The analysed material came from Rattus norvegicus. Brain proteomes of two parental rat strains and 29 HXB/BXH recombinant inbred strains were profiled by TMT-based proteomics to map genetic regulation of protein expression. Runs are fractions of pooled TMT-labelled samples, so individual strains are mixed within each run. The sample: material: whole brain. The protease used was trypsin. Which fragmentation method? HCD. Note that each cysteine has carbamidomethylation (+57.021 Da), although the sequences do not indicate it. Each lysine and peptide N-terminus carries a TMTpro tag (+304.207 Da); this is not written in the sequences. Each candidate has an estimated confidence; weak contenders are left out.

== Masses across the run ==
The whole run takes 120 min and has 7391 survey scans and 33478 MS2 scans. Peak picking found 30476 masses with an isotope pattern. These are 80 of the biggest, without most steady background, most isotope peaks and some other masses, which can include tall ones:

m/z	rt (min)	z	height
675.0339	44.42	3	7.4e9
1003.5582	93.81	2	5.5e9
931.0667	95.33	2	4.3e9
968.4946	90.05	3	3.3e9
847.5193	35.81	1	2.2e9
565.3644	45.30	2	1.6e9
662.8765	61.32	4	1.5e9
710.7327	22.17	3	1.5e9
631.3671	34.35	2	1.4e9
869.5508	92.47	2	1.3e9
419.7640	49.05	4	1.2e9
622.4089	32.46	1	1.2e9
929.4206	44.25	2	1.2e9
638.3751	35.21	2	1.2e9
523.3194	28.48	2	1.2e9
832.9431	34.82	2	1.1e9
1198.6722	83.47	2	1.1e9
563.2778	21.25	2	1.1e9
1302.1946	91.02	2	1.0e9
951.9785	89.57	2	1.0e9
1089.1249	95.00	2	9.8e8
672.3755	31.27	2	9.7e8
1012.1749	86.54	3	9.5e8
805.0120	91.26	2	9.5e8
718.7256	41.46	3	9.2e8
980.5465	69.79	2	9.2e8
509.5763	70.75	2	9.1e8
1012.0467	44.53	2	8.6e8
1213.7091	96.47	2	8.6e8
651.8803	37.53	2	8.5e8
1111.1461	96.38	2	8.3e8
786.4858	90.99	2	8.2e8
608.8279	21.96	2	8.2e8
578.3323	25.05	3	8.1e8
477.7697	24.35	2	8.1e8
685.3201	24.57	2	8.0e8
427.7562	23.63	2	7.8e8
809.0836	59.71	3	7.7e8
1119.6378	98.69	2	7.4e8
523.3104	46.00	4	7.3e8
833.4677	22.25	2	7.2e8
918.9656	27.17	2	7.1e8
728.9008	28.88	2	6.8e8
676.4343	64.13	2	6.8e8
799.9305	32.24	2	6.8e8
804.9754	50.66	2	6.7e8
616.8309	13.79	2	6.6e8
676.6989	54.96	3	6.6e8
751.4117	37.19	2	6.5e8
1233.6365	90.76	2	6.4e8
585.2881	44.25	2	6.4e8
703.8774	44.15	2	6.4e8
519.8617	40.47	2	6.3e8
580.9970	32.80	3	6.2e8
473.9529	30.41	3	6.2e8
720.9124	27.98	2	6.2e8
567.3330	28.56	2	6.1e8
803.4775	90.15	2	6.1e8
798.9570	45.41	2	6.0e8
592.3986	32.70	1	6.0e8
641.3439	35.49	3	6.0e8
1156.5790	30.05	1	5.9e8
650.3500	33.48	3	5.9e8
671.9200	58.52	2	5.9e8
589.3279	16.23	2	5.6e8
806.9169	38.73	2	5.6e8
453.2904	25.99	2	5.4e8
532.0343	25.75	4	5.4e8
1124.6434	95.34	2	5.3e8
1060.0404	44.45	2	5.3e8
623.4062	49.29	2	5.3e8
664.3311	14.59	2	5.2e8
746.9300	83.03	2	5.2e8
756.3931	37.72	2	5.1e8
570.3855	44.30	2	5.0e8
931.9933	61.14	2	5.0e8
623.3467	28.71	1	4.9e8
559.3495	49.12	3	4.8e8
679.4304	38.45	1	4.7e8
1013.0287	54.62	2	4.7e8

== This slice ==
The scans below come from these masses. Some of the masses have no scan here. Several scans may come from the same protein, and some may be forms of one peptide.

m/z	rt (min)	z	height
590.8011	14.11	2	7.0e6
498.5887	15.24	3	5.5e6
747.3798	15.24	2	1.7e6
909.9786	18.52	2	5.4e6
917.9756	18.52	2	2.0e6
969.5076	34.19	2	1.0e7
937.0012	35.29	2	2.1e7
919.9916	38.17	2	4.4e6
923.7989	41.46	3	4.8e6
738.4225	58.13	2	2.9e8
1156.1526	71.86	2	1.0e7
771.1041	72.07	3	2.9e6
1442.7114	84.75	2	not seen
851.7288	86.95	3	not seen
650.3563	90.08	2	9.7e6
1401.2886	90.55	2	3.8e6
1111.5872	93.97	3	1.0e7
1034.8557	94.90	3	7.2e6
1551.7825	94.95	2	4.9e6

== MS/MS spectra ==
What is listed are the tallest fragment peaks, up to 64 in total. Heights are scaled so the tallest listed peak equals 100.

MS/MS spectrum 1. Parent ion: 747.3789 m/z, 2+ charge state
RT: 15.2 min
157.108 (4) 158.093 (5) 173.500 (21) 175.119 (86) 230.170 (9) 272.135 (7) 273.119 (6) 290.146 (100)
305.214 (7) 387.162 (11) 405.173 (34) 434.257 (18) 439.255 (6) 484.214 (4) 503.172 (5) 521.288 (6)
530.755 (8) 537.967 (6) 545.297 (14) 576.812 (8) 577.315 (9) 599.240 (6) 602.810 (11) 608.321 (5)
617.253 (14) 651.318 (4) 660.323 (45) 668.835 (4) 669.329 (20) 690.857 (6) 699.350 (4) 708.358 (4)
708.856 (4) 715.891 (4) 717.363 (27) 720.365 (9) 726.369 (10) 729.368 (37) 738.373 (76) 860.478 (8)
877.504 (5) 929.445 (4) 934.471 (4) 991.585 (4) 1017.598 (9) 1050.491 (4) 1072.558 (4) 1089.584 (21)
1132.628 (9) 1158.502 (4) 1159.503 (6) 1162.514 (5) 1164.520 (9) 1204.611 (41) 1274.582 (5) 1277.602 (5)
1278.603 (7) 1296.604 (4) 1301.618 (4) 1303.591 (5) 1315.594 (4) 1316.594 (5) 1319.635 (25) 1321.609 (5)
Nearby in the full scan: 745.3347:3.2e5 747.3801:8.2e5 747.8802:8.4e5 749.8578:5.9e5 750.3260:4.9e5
Matched peaks: 175.119 (y1 +R), 290.146 (y2 +D), 405.173 (y3 +D), 617.253 (y5 +PD), 530.755 (y9(2+)), 434.257 (b1 +E), 521.288 (b2 +S), 608.321 (b3 +S), 877.504 (b5 +LR), 439.255 (b5(2+)), 1089.584 (b7 +PD), 545.297 (b7(2+)), 1204.611 (b8 +D), 602.810 (b8(2+)), 1319.635 (b9 +D), 660.323 (b9(2+)), 157.108 (y1-18), 158.093 (y1-17), 272.135 (y2-18), 273.119 (y2-17), 387.162 (y3-18), 503.172 (y4-17), 599.240 (y5-18), 860.478 (b5-17), 1072.558 (b7-17), 1301.618 (b9-18), 651.318 (b9-18(2+)), 738.373 (p-18(2+)), 484.214 (int RPDD), 305.214 (tag ion)
Top hit: ESSLRPDDDR
Probability correct: 0.99
Not ruled out: -

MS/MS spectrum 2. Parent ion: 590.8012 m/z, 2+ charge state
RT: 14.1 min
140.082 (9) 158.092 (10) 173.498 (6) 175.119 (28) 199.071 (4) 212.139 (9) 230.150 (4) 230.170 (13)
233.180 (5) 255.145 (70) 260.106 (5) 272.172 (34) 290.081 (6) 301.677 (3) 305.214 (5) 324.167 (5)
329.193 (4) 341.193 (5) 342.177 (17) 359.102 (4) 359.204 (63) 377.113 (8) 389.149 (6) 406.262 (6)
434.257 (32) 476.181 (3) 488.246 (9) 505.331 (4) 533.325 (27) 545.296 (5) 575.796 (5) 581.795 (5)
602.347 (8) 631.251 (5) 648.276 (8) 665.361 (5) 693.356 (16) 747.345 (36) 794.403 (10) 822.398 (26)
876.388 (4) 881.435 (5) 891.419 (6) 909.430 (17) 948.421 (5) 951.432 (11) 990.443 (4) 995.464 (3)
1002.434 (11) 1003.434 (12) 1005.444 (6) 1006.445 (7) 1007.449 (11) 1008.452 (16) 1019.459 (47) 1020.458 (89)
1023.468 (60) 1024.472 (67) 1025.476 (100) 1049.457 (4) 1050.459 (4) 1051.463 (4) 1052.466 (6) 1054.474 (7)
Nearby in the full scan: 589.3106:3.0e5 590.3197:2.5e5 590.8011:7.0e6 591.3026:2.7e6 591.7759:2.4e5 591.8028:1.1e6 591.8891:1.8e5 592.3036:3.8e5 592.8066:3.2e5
Matched peaks: 175.119 (y1 +R), 272.172 (y2 +P), 359.204 (y3 +S), 488.246 (y4 +E), 648.276 (y5 +C), 747.345 (y6 +V), 434.257 (b1 +E), 533.325 (b2 +V), 693.356 (b3 +C), 822.398 (b4 +E), 909.430 (b5 +S), 158.092 (y1-17), 255.145 (y2-17), 341.193 (y3-18), 342.177 (y3-17), 631.251 (y5-17), 891.419 (b5-18), 406.262 (a1), 505.331 (a2), 665.361 (a3), 794.403 (a4), 881.435 (a5), 581.795 (p-18(2+)), 260.106 (int VC), 290.081 (int CE), 359.102 (int CES-18), 377.113 (int CES), 389.149 (int VCE), 476.181 (int VCES), 305.214 (tag ion)
Top hit: EVCESPR
Probability correct: 0.99
Not ruled out: -

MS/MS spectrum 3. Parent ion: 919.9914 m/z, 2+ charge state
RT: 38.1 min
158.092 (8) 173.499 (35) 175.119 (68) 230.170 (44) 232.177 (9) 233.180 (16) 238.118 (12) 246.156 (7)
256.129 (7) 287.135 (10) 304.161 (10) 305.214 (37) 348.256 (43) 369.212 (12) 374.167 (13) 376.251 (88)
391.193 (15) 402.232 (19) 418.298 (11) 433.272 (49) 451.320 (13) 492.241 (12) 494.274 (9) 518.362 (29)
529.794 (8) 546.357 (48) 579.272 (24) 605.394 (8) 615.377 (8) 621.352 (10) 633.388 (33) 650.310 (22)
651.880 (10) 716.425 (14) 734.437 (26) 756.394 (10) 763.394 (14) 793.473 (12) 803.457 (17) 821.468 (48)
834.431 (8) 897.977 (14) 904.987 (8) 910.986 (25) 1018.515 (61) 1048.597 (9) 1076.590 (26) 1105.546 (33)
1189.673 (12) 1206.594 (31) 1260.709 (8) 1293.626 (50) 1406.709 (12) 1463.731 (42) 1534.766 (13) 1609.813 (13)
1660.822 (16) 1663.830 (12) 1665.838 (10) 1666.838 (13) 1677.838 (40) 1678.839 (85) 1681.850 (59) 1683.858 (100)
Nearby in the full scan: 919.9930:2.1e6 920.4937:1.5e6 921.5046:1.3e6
Matched peaks: 175.119 (y1 +R), 304.161 (y2 +E), 391.193 (y3 +S), 492.241 (y4 +T), 579.272 (y5 +S), 650.310 (y6 +A), 763.394 (y7 +I), 834.431 (y8 +A), 1018.515 (y10 +PS), 1105.546 (y11 +S), 1206.594 (y12 +T), 1293.626 (y13 +S), 1406.709 (y14 +L), 1463.731 (y15 +G), 376.251 (b1 +A), 433.272 (b2 +G), 546.357 (b3 +L), 633.388 (b4 +S), 734.437 (b5 +T), 821.468 (b6 +S), 1076.590 (b9 +PSA), 1189.673 (b10 +I), 1260.709 (b11 +A), 158.092 (y1-17), 287.135 (y2-17), 374.167 (y3-17), 615.377 (b4-18), 716.425 (b5-18), 803.457 (b6-18), 348.256 (a1), 518.362 (a3), 605.394 (a4), 793.473 (a6), 1048.597 (a9), 910.986 (p-18(2+)), 238.118 (int PSA-18), 256.129 (int PSA), 369.212 (int PSAI), 305.214 (tag ion)
Top hit: AGLSTSPSAIASTSER
Probability correct: 0.99
Not ruled out: -

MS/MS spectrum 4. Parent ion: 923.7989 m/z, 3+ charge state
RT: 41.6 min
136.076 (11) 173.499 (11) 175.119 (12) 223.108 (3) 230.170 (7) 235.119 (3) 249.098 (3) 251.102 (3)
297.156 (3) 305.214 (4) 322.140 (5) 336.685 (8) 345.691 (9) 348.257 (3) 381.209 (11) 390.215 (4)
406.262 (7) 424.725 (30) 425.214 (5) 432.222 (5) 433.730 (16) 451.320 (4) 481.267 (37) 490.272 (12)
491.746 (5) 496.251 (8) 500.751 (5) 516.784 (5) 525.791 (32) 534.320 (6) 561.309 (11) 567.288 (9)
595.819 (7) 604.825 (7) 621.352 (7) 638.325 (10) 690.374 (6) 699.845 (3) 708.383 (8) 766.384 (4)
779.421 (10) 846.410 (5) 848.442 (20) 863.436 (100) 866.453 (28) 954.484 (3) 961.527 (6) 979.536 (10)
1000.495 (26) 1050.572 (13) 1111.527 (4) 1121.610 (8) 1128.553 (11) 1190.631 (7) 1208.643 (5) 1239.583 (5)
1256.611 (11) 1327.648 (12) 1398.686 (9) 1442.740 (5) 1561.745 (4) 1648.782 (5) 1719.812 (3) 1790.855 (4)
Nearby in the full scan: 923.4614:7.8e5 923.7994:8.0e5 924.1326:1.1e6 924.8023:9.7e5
Matched peaks: 175.119 (y1 +R), 425.214 (y3 +SY), 496.251 (y4 +A), 567.288 (y5 +A), 638.325 (y6 +A), 766.384 (y7 +Q), 863.436 (y8 +P), 432.222 (y8(2+)), 1000.495 (y9 +H), 500.751 (y9(2+)), 1128.553 (y10 +Q), 1256.611 (y11 +Q), 1327.648 (y12 +A), 1398.686 (y13 +A), 699.845 (y13(2+)), 1561.745 (y14 +Y), 1648.782 (y15 +S), 1719.812 (y16 +A), 1790.855 (y17 +A), 406.262 (b1 +T), 534.320 (b2 +Q), 621.352 (b3 +S), 708.383 (b4 +S), 779.421 (b5 +A), 866.453 (b6 +S), 979.536 (b7 +L), 1050.572 (b8 +A), 1121.610 (b9 +A), 1208.643 (b10 +S), 1442.740 (b12 +YA), 846.410 (y8-17), 491.746 (y9-18(2+)), 1111.527 (y10-17), 1239.583 (y11-17), 690.374 (b4-18), 848.442 (b6-18), 961.527 (b7-18), 1190.631 (b10-18), 223.108 (int SY-28), 235.119 (int HP), 251.102 (int SY), 297.156 (int PQA), 322.140 (int ASY), 136.076 (imm Y), 305.214 (tag ion)
Top hit: TQSSASLAASYAAQQHPQAAASYR
Probability correct: 0.99
Not ruled out: -

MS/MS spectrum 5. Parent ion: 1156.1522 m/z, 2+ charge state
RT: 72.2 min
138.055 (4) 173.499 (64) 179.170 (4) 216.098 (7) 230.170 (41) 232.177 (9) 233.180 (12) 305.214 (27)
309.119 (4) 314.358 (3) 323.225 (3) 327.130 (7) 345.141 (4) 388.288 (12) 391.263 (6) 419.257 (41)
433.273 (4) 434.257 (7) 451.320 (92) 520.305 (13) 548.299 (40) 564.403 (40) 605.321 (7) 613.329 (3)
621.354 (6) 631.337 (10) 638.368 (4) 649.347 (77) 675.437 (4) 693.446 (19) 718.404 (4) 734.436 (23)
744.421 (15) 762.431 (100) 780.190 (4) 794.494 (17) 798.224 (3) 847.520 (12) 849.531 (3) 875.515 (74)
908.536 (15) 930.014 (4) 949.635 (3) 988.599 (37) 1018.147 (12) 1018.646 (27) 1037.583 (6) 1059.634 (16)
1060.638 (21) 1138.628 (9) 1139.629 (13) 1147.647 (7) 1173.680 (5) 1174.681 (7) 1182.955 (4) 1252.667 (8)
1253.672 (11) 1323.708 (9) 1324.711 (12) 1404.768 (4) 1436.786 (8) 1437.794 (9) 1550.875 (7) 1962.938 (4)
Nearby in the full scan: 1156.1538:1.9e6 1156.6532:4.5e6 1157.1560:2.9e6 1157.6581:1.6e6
Matched peaks: 451.320 (y1 +K), 564.403 (y2 +L), 693.446 (y3 +E), 794.494 (y4 +T), 908.536 (y5 +N), 1037.583 (y6 +E), 1138.628 (y7 +T), 1252.667 (y8 +N), 1323.708 (y9 +A), 1436.786 (y10 +L), 419.257 (b1 +N), 548.299 (b2 +E), 649.347 (b3 +T), 762.431 (b4 +I), 875.515 (b5 +I), 988.599 (b6 +L), 1059.634 (b7 +A), 1173.680 (b8 +N), 675.437 (y3-18), 631.337 (b3-18), 744.421 (b4-18), 391.263 (a1), 520.305 (a2), 621.354 (a3), 734.436 (a4), 847.520 (a5), 1147.647 (p-17(2+)), 216.098 (int NT), 327.130 (int NTE-18), 345.141 (int NTE), 305.214 (tag ion), 1174.681 (b8 iso1), 1253.672 (y8 iso1), 1324.711 (y9 iso1), 1437.794 (y10 iso1)
Top hit: NETIILANTENTELK
Probability correct: 0.99
Not ruled out: -

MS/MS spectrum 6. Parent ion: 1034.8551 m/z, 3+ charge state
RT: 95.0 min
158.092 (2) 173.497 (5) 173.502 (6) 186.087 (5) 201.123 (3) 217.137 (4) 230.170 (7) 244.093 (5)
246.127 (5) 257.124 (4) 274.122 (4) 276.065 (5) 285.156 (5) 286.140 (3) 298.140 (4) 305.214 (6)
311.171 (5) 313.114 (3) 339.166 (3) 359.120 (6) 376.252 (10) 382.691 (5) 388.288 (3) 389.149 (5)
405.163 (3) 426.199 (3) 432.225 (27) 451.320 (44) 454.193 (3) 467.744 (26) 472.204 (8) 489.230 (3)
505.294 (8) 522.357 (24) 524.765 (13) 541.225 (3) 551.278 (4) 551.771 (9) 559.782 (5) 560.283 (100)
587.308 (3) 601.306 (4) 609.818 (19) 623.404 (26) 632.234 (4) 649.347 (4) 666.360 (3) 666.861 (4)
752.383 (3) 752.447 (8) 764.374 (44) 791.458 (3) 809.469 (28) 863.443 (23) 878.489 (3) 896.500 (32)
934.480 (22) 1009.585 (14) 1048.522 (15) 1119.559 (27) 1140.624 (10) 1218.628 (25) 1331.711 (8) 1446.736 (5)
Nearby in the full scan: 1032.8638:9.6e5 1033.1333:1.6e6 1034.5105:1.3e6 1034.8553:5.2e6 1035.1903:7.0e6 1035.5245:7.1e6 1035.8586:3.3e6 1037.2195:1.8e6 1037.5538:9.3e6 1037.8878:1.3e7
Matched peaks: 451.320 (y1 +K), 522.357 (y2 +A), 623.404 (y3 +T), 752.447 (y4 +E), 809.469 (y5 +G), 896.500 (y6 +S), 1009.585 (y7 +L), 1140.624 (y8 +M), 376.252 (b1 +A), 505.294 (b2 +E), 649.347 (b4 +GS), 764.374 (b5 +D), 863.443 (b6 +V), 934.480 (b7 +A), 1048.522 (b8 +N), 1119.559 (b9 +A), 1218.628 (b10 +V), 1331.711 (b11 +L), 1446.736 (b12 +D), 791.458 (y5-18), 878.489 (y6-18), 158.092 (int AN-28), 186.087 (int AN), 201.123 (int LS), 244.093 (int DGA), 246.127 (int CI-28), 257.124 (int ANA), 274.122 (int CI), 276.065 (int DC), 285.156 (int VAN), 286.140 (int DVA), 359.120 (int DGAD), 389.149 (int DCI), 405.163 (int CIM), 305.214 (tag ion)
Top hit: AEGSDVANAVLDGADCIMLSGETAK
Probability correct: 0.99
Not ruled out: -

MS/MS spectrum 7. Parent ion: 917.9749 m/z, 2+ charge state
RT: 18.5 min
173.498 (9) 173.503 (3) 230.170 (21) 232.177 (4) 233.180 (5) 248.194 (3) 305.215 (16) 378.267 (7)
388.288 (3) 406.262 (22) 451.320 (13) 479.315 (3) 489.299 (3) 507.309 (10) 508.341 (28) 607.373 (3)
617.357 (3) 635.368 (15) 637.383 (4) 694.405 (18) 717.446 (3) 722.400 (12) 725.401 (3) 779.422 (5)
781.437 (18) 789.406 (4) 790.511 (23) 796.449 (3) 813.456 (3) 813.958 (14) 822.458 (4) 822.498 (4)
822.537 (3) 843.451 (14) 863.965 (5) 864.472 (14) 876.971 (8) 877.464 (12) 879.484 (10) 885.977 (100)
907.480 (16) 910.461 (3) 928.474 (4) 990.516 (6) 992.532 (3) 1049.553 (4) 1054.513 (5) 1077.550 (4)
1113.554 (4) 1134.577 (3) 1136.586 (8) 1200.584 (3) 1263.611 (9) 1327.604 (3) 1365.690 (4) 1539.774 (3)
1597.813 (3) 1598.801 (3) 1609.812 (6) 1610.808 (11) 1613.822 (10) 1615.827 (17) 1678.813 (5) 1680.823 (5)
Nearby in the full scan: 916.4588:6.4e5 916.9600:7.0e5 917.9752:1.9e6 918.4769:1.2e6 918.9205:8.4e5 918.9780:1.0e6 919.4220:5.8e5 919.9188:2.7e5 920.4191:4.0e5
Matched peaks: 451.320 (y1 +K), 508.341 (y2 +G), 637.383 (y3 +E), 694.405 (y4 +G), 781.437 (y5 +S), 928.474 (y6 +M[Oxidation]), 1113.554 (y8 +GQ), 1200.584 (y9 +S), 406.262 (b1 +T), 507.309 (b2 +T), 635.368 (b3 +Q), 722.400 (b4 +S), 779.422 (b5 +G), 907.480 (b6 +Q), 1054.513 (b7 +M[Oxidation]), 1327.604 (b10 +SGE), 864.472 (y6-64), 910.461 (y6-18), 992.532 (y7-64), 1049.553 (y8-64), 1136.586 (y9-64), 1365.690 (y11-64), 489.299 (b2-18), 617.357 (b3-18), 990.516 (b7-64), 1077.550 (b8-64), 1134.577 (b9-64), 1263.611 (b10-64), 378.267 (a1), 479.315 (a2), 607.373 (a3), 879.484 (a6), 885.977 (p-64(2+)), 305.215 (tag ion)
Top hit: TTQSGQM[Oxidation]SGEGK
Probability correct: 0.99
Not ruled out: -

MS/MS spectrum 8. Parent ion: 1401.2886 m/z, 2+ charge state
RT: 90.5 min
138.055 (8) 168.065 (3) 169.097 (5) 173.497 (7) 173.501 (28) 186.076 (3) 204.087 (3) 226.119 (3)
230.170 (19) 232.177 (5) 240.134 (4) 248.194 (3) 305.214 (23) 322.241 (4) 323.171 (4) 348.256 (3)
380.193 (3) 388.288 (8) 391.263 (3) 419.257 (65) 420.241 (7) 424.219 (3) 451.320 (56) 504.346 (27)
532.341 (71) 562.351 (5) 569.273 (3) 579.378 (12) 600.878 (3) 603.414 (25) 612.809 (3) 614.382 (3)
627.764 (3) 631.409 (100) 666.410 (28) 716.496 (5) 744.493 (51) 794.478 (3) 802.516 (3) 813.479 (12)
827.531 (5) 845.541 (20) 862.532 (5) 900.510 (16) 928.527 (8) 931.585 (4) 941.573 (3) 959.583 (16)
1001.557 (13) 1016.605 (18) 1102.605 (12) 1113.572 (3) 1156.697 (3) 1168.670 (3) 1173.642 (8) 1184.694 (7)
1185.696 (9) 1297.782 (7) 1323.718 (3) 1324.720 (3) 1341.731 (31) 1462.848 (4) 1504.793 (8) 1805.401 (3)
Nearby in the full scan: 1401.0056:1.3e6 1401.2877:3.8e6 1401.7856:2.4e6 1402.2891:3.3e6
Matched peaks: 451.320 (y1 +K), 579.378 (y2 +Q), 666.410 (y3 +S), 813.479 (y4 +F), 900.510 (y5 +S), 1001.557 (y6 +T), 1102.605 (y7 +T), 1173.642 (y8 +A), 1341.731 (y10 +PA), 1504.793 (y11 +Y), 419.257 (b1 +N), 532.341 (b2 +L), 631.409 (b3 +V), 744.493 (b4 +L), 845.541 (b5 +T), 959.583 (b6 +N), 1016.605 (b7 +G), 1184.694 (b9 +PA), 1297.782 (b10 +L), 562.351 (y2-17), 1323.718 (y10-18), 614.382 (b3-17), 827.531 (b5-18), 941.573 (b6-18), 391.263 (a1), 504.346 (a2), 603.414 (a3), 716.496 (a4), 931.585 (a6), 1156.697 (a9), 169.097 (int PA), 226.119 (int GPA), 240.134 (int PAA), 305.214 (tag ion), 1185.696 (b9 iso1), 1324.720 (y10-18 iso1)
Top hit: NLVLTNGPALYPAATTSFSQK
Probability correct: 0.99
Not ruled out: -

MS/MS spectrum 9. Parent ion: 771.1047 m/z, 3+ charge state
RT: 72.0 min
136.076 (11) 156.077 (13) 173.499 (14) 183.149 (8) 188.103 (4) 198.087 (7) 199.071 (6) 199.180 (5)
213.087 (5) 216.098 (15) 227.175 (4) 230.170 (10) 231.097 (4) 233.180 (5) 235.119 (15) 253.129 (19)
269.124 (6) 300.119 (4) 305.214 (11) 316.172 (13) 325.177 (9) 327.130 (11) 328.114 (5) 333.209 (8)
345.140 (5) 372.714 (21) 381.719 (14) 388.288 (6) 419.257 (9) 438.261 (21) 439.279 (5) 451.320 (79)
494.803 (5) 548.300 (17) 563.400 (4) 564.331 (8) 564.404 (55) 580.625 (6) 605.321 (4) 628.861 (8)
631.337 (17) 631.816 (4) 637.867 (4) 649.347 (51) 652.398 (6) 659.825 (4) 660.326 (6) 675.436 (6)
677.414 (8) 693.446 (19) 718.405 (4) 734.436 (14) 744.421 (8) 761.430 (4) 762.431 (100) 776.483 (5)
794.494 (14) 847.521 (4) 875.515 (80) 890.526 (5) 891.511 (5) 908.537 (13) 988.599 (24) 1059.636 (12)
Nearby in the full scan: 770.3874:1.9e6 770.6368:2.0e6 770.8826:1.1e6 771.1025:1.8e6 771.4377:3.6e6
Same neutral mass as scan 5, at another charge and at about the same time. Recurring here: scan 5's b5, b6, b7, y1, y2, y3, y4 and y5.
Matched peaks: 451.320 (y1 +K), 564.404 (y2 +L), 693.446 (y3 +E), 794.494 (y4 +T), 908.537 (y5 +N), 419.257 (b1 +N), 548.300 (b2 +E), 649.347 (b3 +T), 762.431 (b4 +I), 875.515 (b5 +I), 988.599 (b6 +L), 1059.636 (b7 +A), 675.436 (y3-18), 776.483 (y4-18), 890.526 (y5-18), 891.511 (y5-17), 631.337 (b3-18), 744.421 (b4-18), 734.436 (a4), 847.521 (a5), 188.103 (int NT-28), 198.087 (int NT-18), 199.180 (int II-28), 213.087 (int ET-18), 216.098 (int NT), 227.175 (int II), 231.097 (int ET), 327.130 (int NTE-18), 345.140 (int NTE), 305.214 (tag ion)
Top hit: NETIILANTENTELK
Probability correct: 0.99
Not ruled out: -

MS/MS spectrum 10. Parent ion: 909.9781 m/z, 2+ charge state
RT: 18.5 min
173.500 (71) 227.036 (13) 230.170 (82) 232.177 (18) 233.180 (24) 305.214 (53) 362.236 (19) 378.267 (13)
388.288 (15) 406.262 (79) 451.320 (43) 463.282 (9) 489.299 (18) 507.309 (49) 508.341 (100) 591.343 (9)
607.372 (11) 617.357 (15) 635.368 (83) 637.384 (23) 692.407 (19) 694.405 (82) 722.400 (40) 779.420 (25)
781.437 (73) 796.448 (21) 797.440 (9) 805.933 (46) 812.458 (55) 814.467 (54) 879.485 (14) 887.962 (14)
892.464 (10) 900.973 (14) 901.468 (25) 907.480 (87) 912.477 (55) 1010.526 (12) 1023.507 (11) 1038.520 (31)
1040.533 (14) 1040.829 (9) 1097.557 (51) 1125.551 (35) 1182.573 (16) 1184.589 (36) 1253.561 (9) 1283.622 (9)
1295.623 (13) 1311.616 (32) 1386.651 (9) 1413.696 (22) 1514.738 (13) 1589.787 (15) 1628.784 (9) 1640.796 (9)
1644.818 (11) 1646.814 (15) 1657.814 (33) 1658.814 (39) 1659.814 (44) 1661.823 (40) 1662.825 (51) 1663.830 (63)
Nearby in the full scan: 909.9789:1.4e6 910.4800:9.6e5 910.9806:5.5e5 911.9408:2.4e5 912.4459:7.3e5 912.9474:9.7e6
Compared with scan 7, this peptide measures about 15.99 Da lighter. The peaks in common include that scan's b4, b5, b6, y1, y2, y3, y4 and y5. Shifted by that mass: that scan's b7 to 1038.520, b10 to 1311.616, y6 to 912.477, y8 to 1097.557, y9 to 1184.589.
Matched peaks: 451.320 (y1 +K), 508.341 (y2 +G), 637.384 (y3 +E), 694.405 (y4 +G), 781.437 (y5 +S), 912.477 (y6 +M), 1040.533 (y7 +Q), 1097.557 (y8 +G), 1184.589 (y9 +S), 1413.696 (y11 +TQ), 406.262 (b1 +T), 507.309 (b2 +T), 635.368 (b3 +Q), 722.400 (b4 +S), 779.420 (b5 +G), 907.480 (b6 +Q), 1038.520 (b7 +M), 1125.551 (b8 +S), 1182.573 (b9 +G), 1311.616 (b10 +E), 1023.507 (y7-17), 1295.623 (y10-17), 489.299 (b2-18), 617.357 (b3-18), 378.267 (a1), 607.372 (a3), 879.485 (a6), 1010.526 (a7), 1283.622 (a10), 900.973 (p-18(2+)), 901.468 (p-17(2+)), 305.214 (tag ion)
Top hit: TTQSGQMSGEGK
Probability correct: 0.99
Not ruled out: -

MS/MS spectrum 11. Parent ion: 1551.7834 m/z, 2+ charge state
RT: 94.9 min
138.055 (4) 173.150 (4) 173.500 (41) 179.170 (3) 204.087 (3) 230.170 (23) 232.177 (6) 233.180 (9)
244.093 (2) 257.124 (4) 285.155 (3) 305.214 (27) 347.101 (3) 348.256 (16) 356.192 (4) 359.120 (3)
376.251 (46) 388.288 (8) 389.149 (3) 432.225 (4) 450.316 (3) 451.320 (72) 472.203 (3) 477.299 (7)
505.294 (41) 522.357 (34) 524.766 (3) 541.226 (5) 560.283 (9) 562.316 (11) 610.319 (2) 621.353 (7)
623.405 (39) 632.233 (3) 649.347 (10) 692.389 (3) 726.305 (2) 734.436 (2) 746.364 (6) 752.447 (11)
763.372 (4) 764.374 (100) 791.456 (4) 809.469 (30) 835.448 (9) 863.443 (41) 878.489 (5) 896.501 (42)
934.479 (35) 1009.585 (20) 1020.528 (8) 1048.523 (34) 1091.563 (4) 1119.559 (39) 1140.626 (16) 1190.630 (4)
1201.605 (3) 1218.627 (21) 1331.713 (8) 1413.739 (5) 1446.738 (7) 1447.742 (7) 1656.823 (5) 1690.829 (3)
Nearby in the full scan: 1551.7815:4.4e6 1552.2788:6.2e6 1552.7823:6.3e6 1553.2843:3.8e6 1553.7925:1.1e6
Same neutral mass as scan 6, in a different charge state and at about the same time. Shared peaks include scan 6's y1, y2, y3, y4, y5, y6, y7 and y8.
Matched peaks: 451.320 (y1 +K), 522.357 (y2 +A), 623.405 (y3 +T), 752.447 (y4 +E), 809.469 (y5 +G), 896.501 (y6 +S), 1009.585 (y7 +L), 1140.626 (y8 +M), 1413.739 (y10 +CI), 1656.823 (y13 +GAD), 376.251 (b1 +A), 505.294 (b2 +E), 562.316 (b3 +G), 649.347 (b4 +S), 764.374 (b5 +D), 863.443 (b6 +V), 934.479 (b7 +A), 1048.523 (b8 +N), 1119.559 (b9 +A), 1218.627 (b10 +V), 1331.713 (b11 +L), 1446.738 (b12 +D), 734.436 (y4-18), 791.456 (y5-18), 878.489 (y6-18), 746.364 (b5-18), 1201.605 (b10-17), 348.256 (a1), 477.299 (a2), 621.353 (a4), 835.448 (a6), 1020.528 (a8), 1091.563 (a9), 1190.630 (a10), 244.093 (int DGA), 257.124 (int ANA), 285.155 (int VAN), 347.101 (int ADC), 356.192 (int VANA), 359.120 (int DGAD), 389.149 (int DCI), 305.214 (tag ion), 1447.742 (b12 iso1)
Top hit: AEGSDVANAVLDGADCIMLSGETAK
Probability correct: 0.99
Not ruled out: -

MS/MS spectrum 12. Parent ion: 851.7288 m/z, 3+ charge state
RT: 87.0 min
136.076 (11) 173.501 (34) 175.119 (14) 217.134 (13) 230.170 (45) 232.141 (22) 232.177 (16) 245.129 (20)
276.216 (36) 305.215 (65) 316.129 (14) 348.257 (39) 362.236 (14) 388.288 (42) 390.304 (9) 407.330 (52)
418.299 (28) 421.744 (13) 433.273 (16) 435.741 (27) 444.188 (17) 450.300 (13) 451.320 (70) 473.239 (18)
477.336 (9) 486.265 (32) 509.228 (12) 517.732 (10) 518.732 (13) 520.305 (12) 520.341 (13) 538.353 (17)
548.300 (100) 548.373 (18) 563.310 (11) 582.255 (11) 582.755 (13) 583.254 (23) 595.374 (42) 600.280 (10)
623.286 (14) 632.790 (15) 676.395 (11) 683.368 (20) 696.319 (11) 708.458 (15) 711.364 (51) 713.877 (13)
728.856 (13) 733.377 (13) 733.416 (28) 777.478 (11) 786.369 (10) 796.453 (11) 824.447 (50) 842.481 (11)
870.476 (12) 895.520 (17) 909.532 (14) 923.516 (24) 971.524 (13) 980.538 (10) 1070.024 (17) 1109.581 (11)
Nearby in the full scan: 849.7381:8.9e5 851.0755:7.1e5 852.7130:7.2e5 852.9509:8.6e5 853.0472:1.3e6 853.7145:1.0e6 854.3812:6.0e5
Matched peaks: 175.119 (y1 +R), 362.236 (b1 +G), 711.364 (b4 +FSD), 824.447 (b5 +I), 971.524 (b6 +F), 683.368 (a4), 796.453 (a5), 305.215 (tag ion)
Top hit: GFSDIFEEEITSGGFCGGSPR
Probability correct: 0.90
Not ruled out: -

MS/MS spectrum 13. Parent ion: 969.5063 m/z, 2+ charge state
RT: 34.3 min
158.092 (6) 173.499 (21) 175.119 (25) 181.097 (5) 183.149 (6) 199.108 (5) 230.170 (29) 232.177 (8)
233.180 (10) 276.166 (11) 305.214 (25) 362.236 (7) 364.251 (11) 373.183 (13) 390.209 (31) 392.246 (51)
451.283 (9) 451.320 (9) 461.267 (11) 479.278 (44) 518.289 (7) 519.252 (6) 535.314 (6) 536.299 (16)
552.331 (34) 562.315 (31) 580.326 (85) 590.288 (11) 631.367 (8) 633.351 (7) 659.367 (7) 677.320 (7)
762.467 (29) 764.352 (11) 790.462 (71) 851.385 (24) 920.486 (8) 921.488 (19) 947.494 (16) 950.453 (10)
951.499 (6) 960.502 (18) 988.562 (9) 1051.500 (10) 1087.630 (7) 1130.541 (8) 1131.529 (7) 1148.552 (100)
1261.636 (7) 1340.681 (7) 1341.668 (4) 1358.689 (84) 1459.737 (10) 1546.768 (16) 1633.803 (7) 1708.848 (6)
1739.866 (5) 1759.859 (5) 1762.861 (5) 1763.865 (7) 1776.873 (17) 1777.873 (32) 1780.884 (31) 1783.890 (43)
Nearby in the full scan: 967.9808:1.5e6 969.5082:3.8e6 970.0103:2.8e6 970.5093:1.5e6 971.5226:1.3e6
Matched peaks: 175.119 (y1 +R), 276.166 (y2 +T), 390.209 (y3 +N), 519.252 (y4 +E), 590.288 (y5 +A), 677.320 (y6 +S), 764.352 (y7 +S), 851.385 (y8 +S), 950.453 (y9 +V), 1051.500 (y10 +T), 1148.552 (y11 +P), 1261.636 (y12 +L), 1358.689 (y13 +P), 1459.737 (y14 +T), 1546.768 (y15 +S), 392.246 (b1 +S), 479.278 (b2 +S), 580.326 (b3 +T), 790.462 (b5 +PL), 988.562 (b7 +PT), 1087.630 (b8 +V), 158.092 (y1-17), 373.183 (y3-17), 1130.541 (y11-18), 1131.529 (y11-17), 1340.681 (y13-18), 1341.668 (y13-17), 461.267 (b2-18), 562.315 (b3-18), 659.367 (b4-18), 364.251 (a1), 451.283 (a2), 552.331 (a3), 762.467 (a5), 960.502 (p-18(2+)), 181.097 (int TP-18), 199.108 (int TP), 305.214 (tag ion)
Top hit: SSTPLPTVSSSAENTR
Probability correct: 0.99
Not ruled out: -

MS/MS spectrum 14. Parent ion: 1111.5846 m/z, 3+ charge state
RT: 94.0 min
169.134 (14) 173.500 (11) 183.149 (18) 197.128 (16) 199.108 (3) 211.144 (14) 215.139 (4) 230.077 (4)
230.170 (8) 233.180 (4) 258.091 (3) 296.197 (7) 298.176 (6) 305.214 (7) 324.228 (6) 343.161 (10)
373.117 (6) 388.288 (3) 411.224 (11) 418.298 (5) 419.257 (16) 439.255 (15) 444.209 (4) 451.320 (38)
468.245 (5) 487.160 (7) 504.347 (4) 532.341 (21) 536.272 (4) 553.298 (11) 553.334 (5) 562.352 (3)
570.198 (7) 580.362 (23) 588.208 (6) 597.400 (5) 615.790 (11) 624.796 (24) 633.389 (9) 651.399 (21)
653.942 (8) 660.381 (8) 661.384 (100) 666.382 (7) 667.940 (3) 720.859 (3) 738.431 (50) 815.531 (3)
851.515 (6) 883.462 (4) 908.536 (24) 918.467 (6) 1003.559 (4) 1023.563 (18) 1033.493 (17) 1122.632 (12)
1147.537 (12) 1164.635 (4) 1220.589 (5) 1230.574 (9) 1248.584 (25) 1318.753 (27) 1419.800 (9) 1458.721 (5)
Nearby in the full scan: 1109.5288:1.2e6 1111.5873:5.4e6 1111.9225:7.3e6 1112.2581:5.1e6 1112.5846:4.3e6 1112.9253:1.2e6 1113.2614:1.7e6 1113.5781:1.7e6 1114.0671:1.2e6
Matched peaks: 451.320 (y1 +K), 580.362 (y2 +E), 651.399 (y3 +A), 738.431 (y4 +S), 851.515 (y5 +I), 908.536 (y6 +G), 1023.563 (y7 +D), 1122.632 (y8 +V), 1318.753 (y10 +PV), 1419.800 (y11 +T), 419.257 (b1 +N), 532.341 (b2 +L), 661.384 (b3 +E), 918.467 (b5 +PC), 1033.493 (b6 +D), 1147.537 (b7 +N), 1248.584 (b8 +T), 1458.721 (b10 +PI), 562.352 (y2-18), 1230.574 (b8-18), 504.347 (a2), 633.389 (a3), 1220.589 (a8), 169.134 (int PV-28), 183.149 (int PI-28), 197.128 (int PV), 199.108 (int TP), 211.144 (int PI), 215.139 (int IT), 230.077 (int DN), 258.091 (int PC), 296.197 (int PVV), 298.176 (int TPV), 324.228 (int PII), 343.161 (int IDN), 373.117 (int PCD), 411.224 (int PVVD), 439.255 (int PIID), 444.209 (int DNIT), 468.245 (int PVVDG), 487.160 (int PCDN), 553.298 (int PIIDN), 588.208 (int PCDNT), 666.382 (int PIIDNI), 305.214 (tag ion)
Top hit: NLEPCDNTPIIDNITPVVDGISAEK
Probability correct: 0.99
Not ruled out: -

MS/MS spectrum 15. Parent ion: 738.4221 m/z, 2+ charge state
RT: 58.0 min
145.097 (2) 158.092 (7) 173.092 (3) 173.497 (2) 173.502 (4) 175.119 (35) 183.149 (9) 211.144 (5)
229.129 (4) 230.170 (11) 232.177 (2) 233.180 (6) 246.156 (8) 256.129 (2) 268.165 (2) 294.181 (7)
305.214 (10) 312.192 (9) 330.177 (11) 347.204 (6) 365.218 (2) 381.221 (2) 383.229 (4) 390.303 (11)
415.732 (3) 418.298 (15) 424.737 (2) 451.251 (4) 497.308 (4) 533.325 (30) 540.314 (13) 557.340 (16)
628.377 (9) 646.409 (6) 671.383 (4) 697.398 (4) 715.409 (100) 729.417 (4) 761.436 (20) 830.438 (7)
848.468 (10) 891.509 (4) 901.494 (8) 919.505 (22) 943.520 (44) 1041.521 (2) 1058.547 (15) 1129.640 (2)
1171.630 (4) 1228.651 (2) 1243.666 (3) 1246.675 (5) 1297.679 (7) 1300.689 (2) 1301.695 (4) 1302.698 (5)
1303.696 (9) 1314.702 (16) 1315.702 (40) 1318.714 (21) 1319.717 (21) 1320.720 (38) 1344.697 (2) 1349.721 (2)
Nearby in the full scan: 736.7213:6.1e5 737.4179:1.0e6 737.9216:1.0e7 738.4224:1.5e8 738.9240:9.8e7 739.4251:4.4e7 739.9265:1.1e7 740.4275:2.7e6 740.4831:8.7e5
Matched peaks: 175.119 (y1 +R), 246.156 (y2 +A), 347.204 (y3 +T), 557.340 (y5 +PI), 628.377 (y6 +A), 715.409 (y7 +S), 830.438 (y8 +D), 943.520 (y9 +I), 1058.547 (y10 +D), 418.298 (b1 +L), 533.325 (b2 +D), 646.409 (b3 +I), 761.436 (b4 +D), 848.468 (b5 +S), 919.505 (b6 +A), 1129.640 (b8 +PI), 158.092 (y1-17), 229.129 (y2-17), 330.177 (y3-17), 540.314 (y5-17), 697.398 (y7-18), 1041.521 (y10-17), 901.494 (b6-18), 390.303 (a1), 891.509 (a6), 729.417 (p-18(2+)), 145.097 (int TA-28), 173.092 (int TA), 183.149 (int PI-28), 211.144 (int PI), 256.129 (int SAP), 294.181 (int PIT-18), 312.192 (int PIT), 383.229 (int APIT), 305.214 (tag ion)
Top hit: LDIDSAPITAR
Probability correct: 0.99
Not ruled out: -

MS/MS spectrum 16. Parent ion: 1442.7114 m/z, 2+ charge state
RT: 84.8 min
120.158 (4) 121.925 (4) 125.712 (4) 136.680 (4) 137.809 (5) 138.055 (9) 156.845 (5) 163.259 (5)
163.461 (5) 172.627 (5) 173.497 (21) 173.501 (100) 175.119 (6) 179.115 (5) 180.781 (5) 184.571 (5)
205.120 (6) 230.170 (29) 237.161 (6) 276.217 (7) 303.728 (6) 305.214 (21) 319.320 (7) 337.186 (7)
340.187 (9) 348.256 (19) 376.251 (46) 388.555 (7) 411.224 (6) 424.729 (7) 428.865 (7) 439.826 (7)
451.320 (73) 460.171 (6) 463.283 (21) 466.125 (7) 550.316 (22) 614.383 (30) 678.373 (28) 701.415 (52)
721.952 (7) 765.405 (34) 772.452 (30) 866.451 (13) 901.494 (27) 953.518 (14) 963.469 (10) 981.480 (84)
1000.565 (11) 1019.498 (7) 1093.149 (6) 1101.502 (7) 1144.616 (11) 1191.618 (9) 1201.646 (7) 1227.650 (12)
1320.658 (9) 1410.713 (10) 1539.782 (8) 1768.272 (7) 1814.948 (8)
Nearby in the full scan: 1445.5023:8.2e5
Matched peaks: 451.320 (y1 +K), 614.383 (y2 +Y), 701.415 (y3 +S), 772.452 (y4 +A), 901.494 (y5 +E), 1000.565 (y6 +V), 1144.616 (y8 +GS), 376.251 (b1 +A), 463.283 (b2 +S), 550.316 (b3 +S), 678.373 (b4 +Q), 765.405 (b5 +S), 866.451 (b6 +T), 981.480 (b7 +D), 1191.618 (b9 +PL), 1320.658 (b10 +E), 963.469 (b7-18), 348.256 (a1), 1410.713 (p-64(2+)), 340.187 (int PLE), 411.224 (int PLEA), 305.214 (tag ion)
Top hit: ASSQSTDPLEAM[Oxidation]AMGSVEASYK
Probability correct: 0.60
Not ruled out: ASSQSTDPLEAMAM[Oxidation]GSVEASYK 0.40
These differ only in where the modification sits.

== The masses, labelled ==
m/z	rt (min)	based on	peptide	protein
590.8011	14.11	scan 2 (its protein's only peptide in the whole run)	EVCESPR	Syt11 (rests on one peptide)
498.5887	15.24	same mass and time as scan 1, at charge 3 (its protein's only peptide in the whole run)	ESSLRPDDDR	Eif3a (rests on one peptide)
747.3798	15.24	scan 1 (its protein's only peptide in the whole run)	ESSLRPDDDR	Eif3a (rests on one peptide)
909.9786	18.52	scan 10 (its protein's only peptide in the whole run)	TTQSGQMSGEGK	Cpsf6 (rests on one peptide)
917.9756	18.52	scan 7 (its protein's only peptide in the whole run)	TTQSGQM[Oxidation]SGEGK	Cpsf6 (rests on one peptide)
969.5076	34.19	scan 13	SSTPLPTVSSSAENTR	Tmpo
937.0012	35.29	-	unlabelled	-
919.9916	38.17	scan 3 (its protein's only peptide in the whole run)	AGLSTSPSAIASTSER	Herc1 (rests on one peptide)
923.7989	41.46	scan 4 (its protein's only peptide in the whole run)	TQSSASLAASYAAQQHPQAAASYR	Rbm14 (rests on one peptide)
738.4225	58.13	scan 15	LDIDSAPITAR	Pkm
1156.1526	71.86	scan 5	NETIILANTENTELK	Twf1
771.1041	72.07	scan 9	NETIILANTENTELK	Twf1
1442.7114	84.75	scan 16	ASSQSTDPLEAM[Oxidation]AMGSVEASYK (site uncertain)	Pkm
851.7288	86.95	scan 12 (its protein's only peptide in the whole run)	GFSDIFEEEITSGGFCGGSPR	Dennd1b (rests on one peptide)
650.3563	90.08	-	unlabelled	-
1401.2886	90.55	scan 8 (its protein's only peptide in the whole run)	NLVLTNGPALYPAATTSFSQK	Fam163b (rests on one peptide)
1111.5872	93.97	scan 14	NLEPCDNTPIIDNITPVVDGISAEK	Kif5c
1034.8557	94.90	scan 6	AEGSDVANAVLDGADCIMLSGETAK	Pkm
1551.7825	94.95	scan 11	AEGSDVANAVLDGADCIMLSGETAK	Pkm

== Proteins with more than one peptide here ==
- Scans 6, 11, 15 and 16: 3 peptides of Pyruvate kinase PKM (Pkm, P11980). These scans cover residues 33-43, 343-367 and 401-422 of its 531 residues.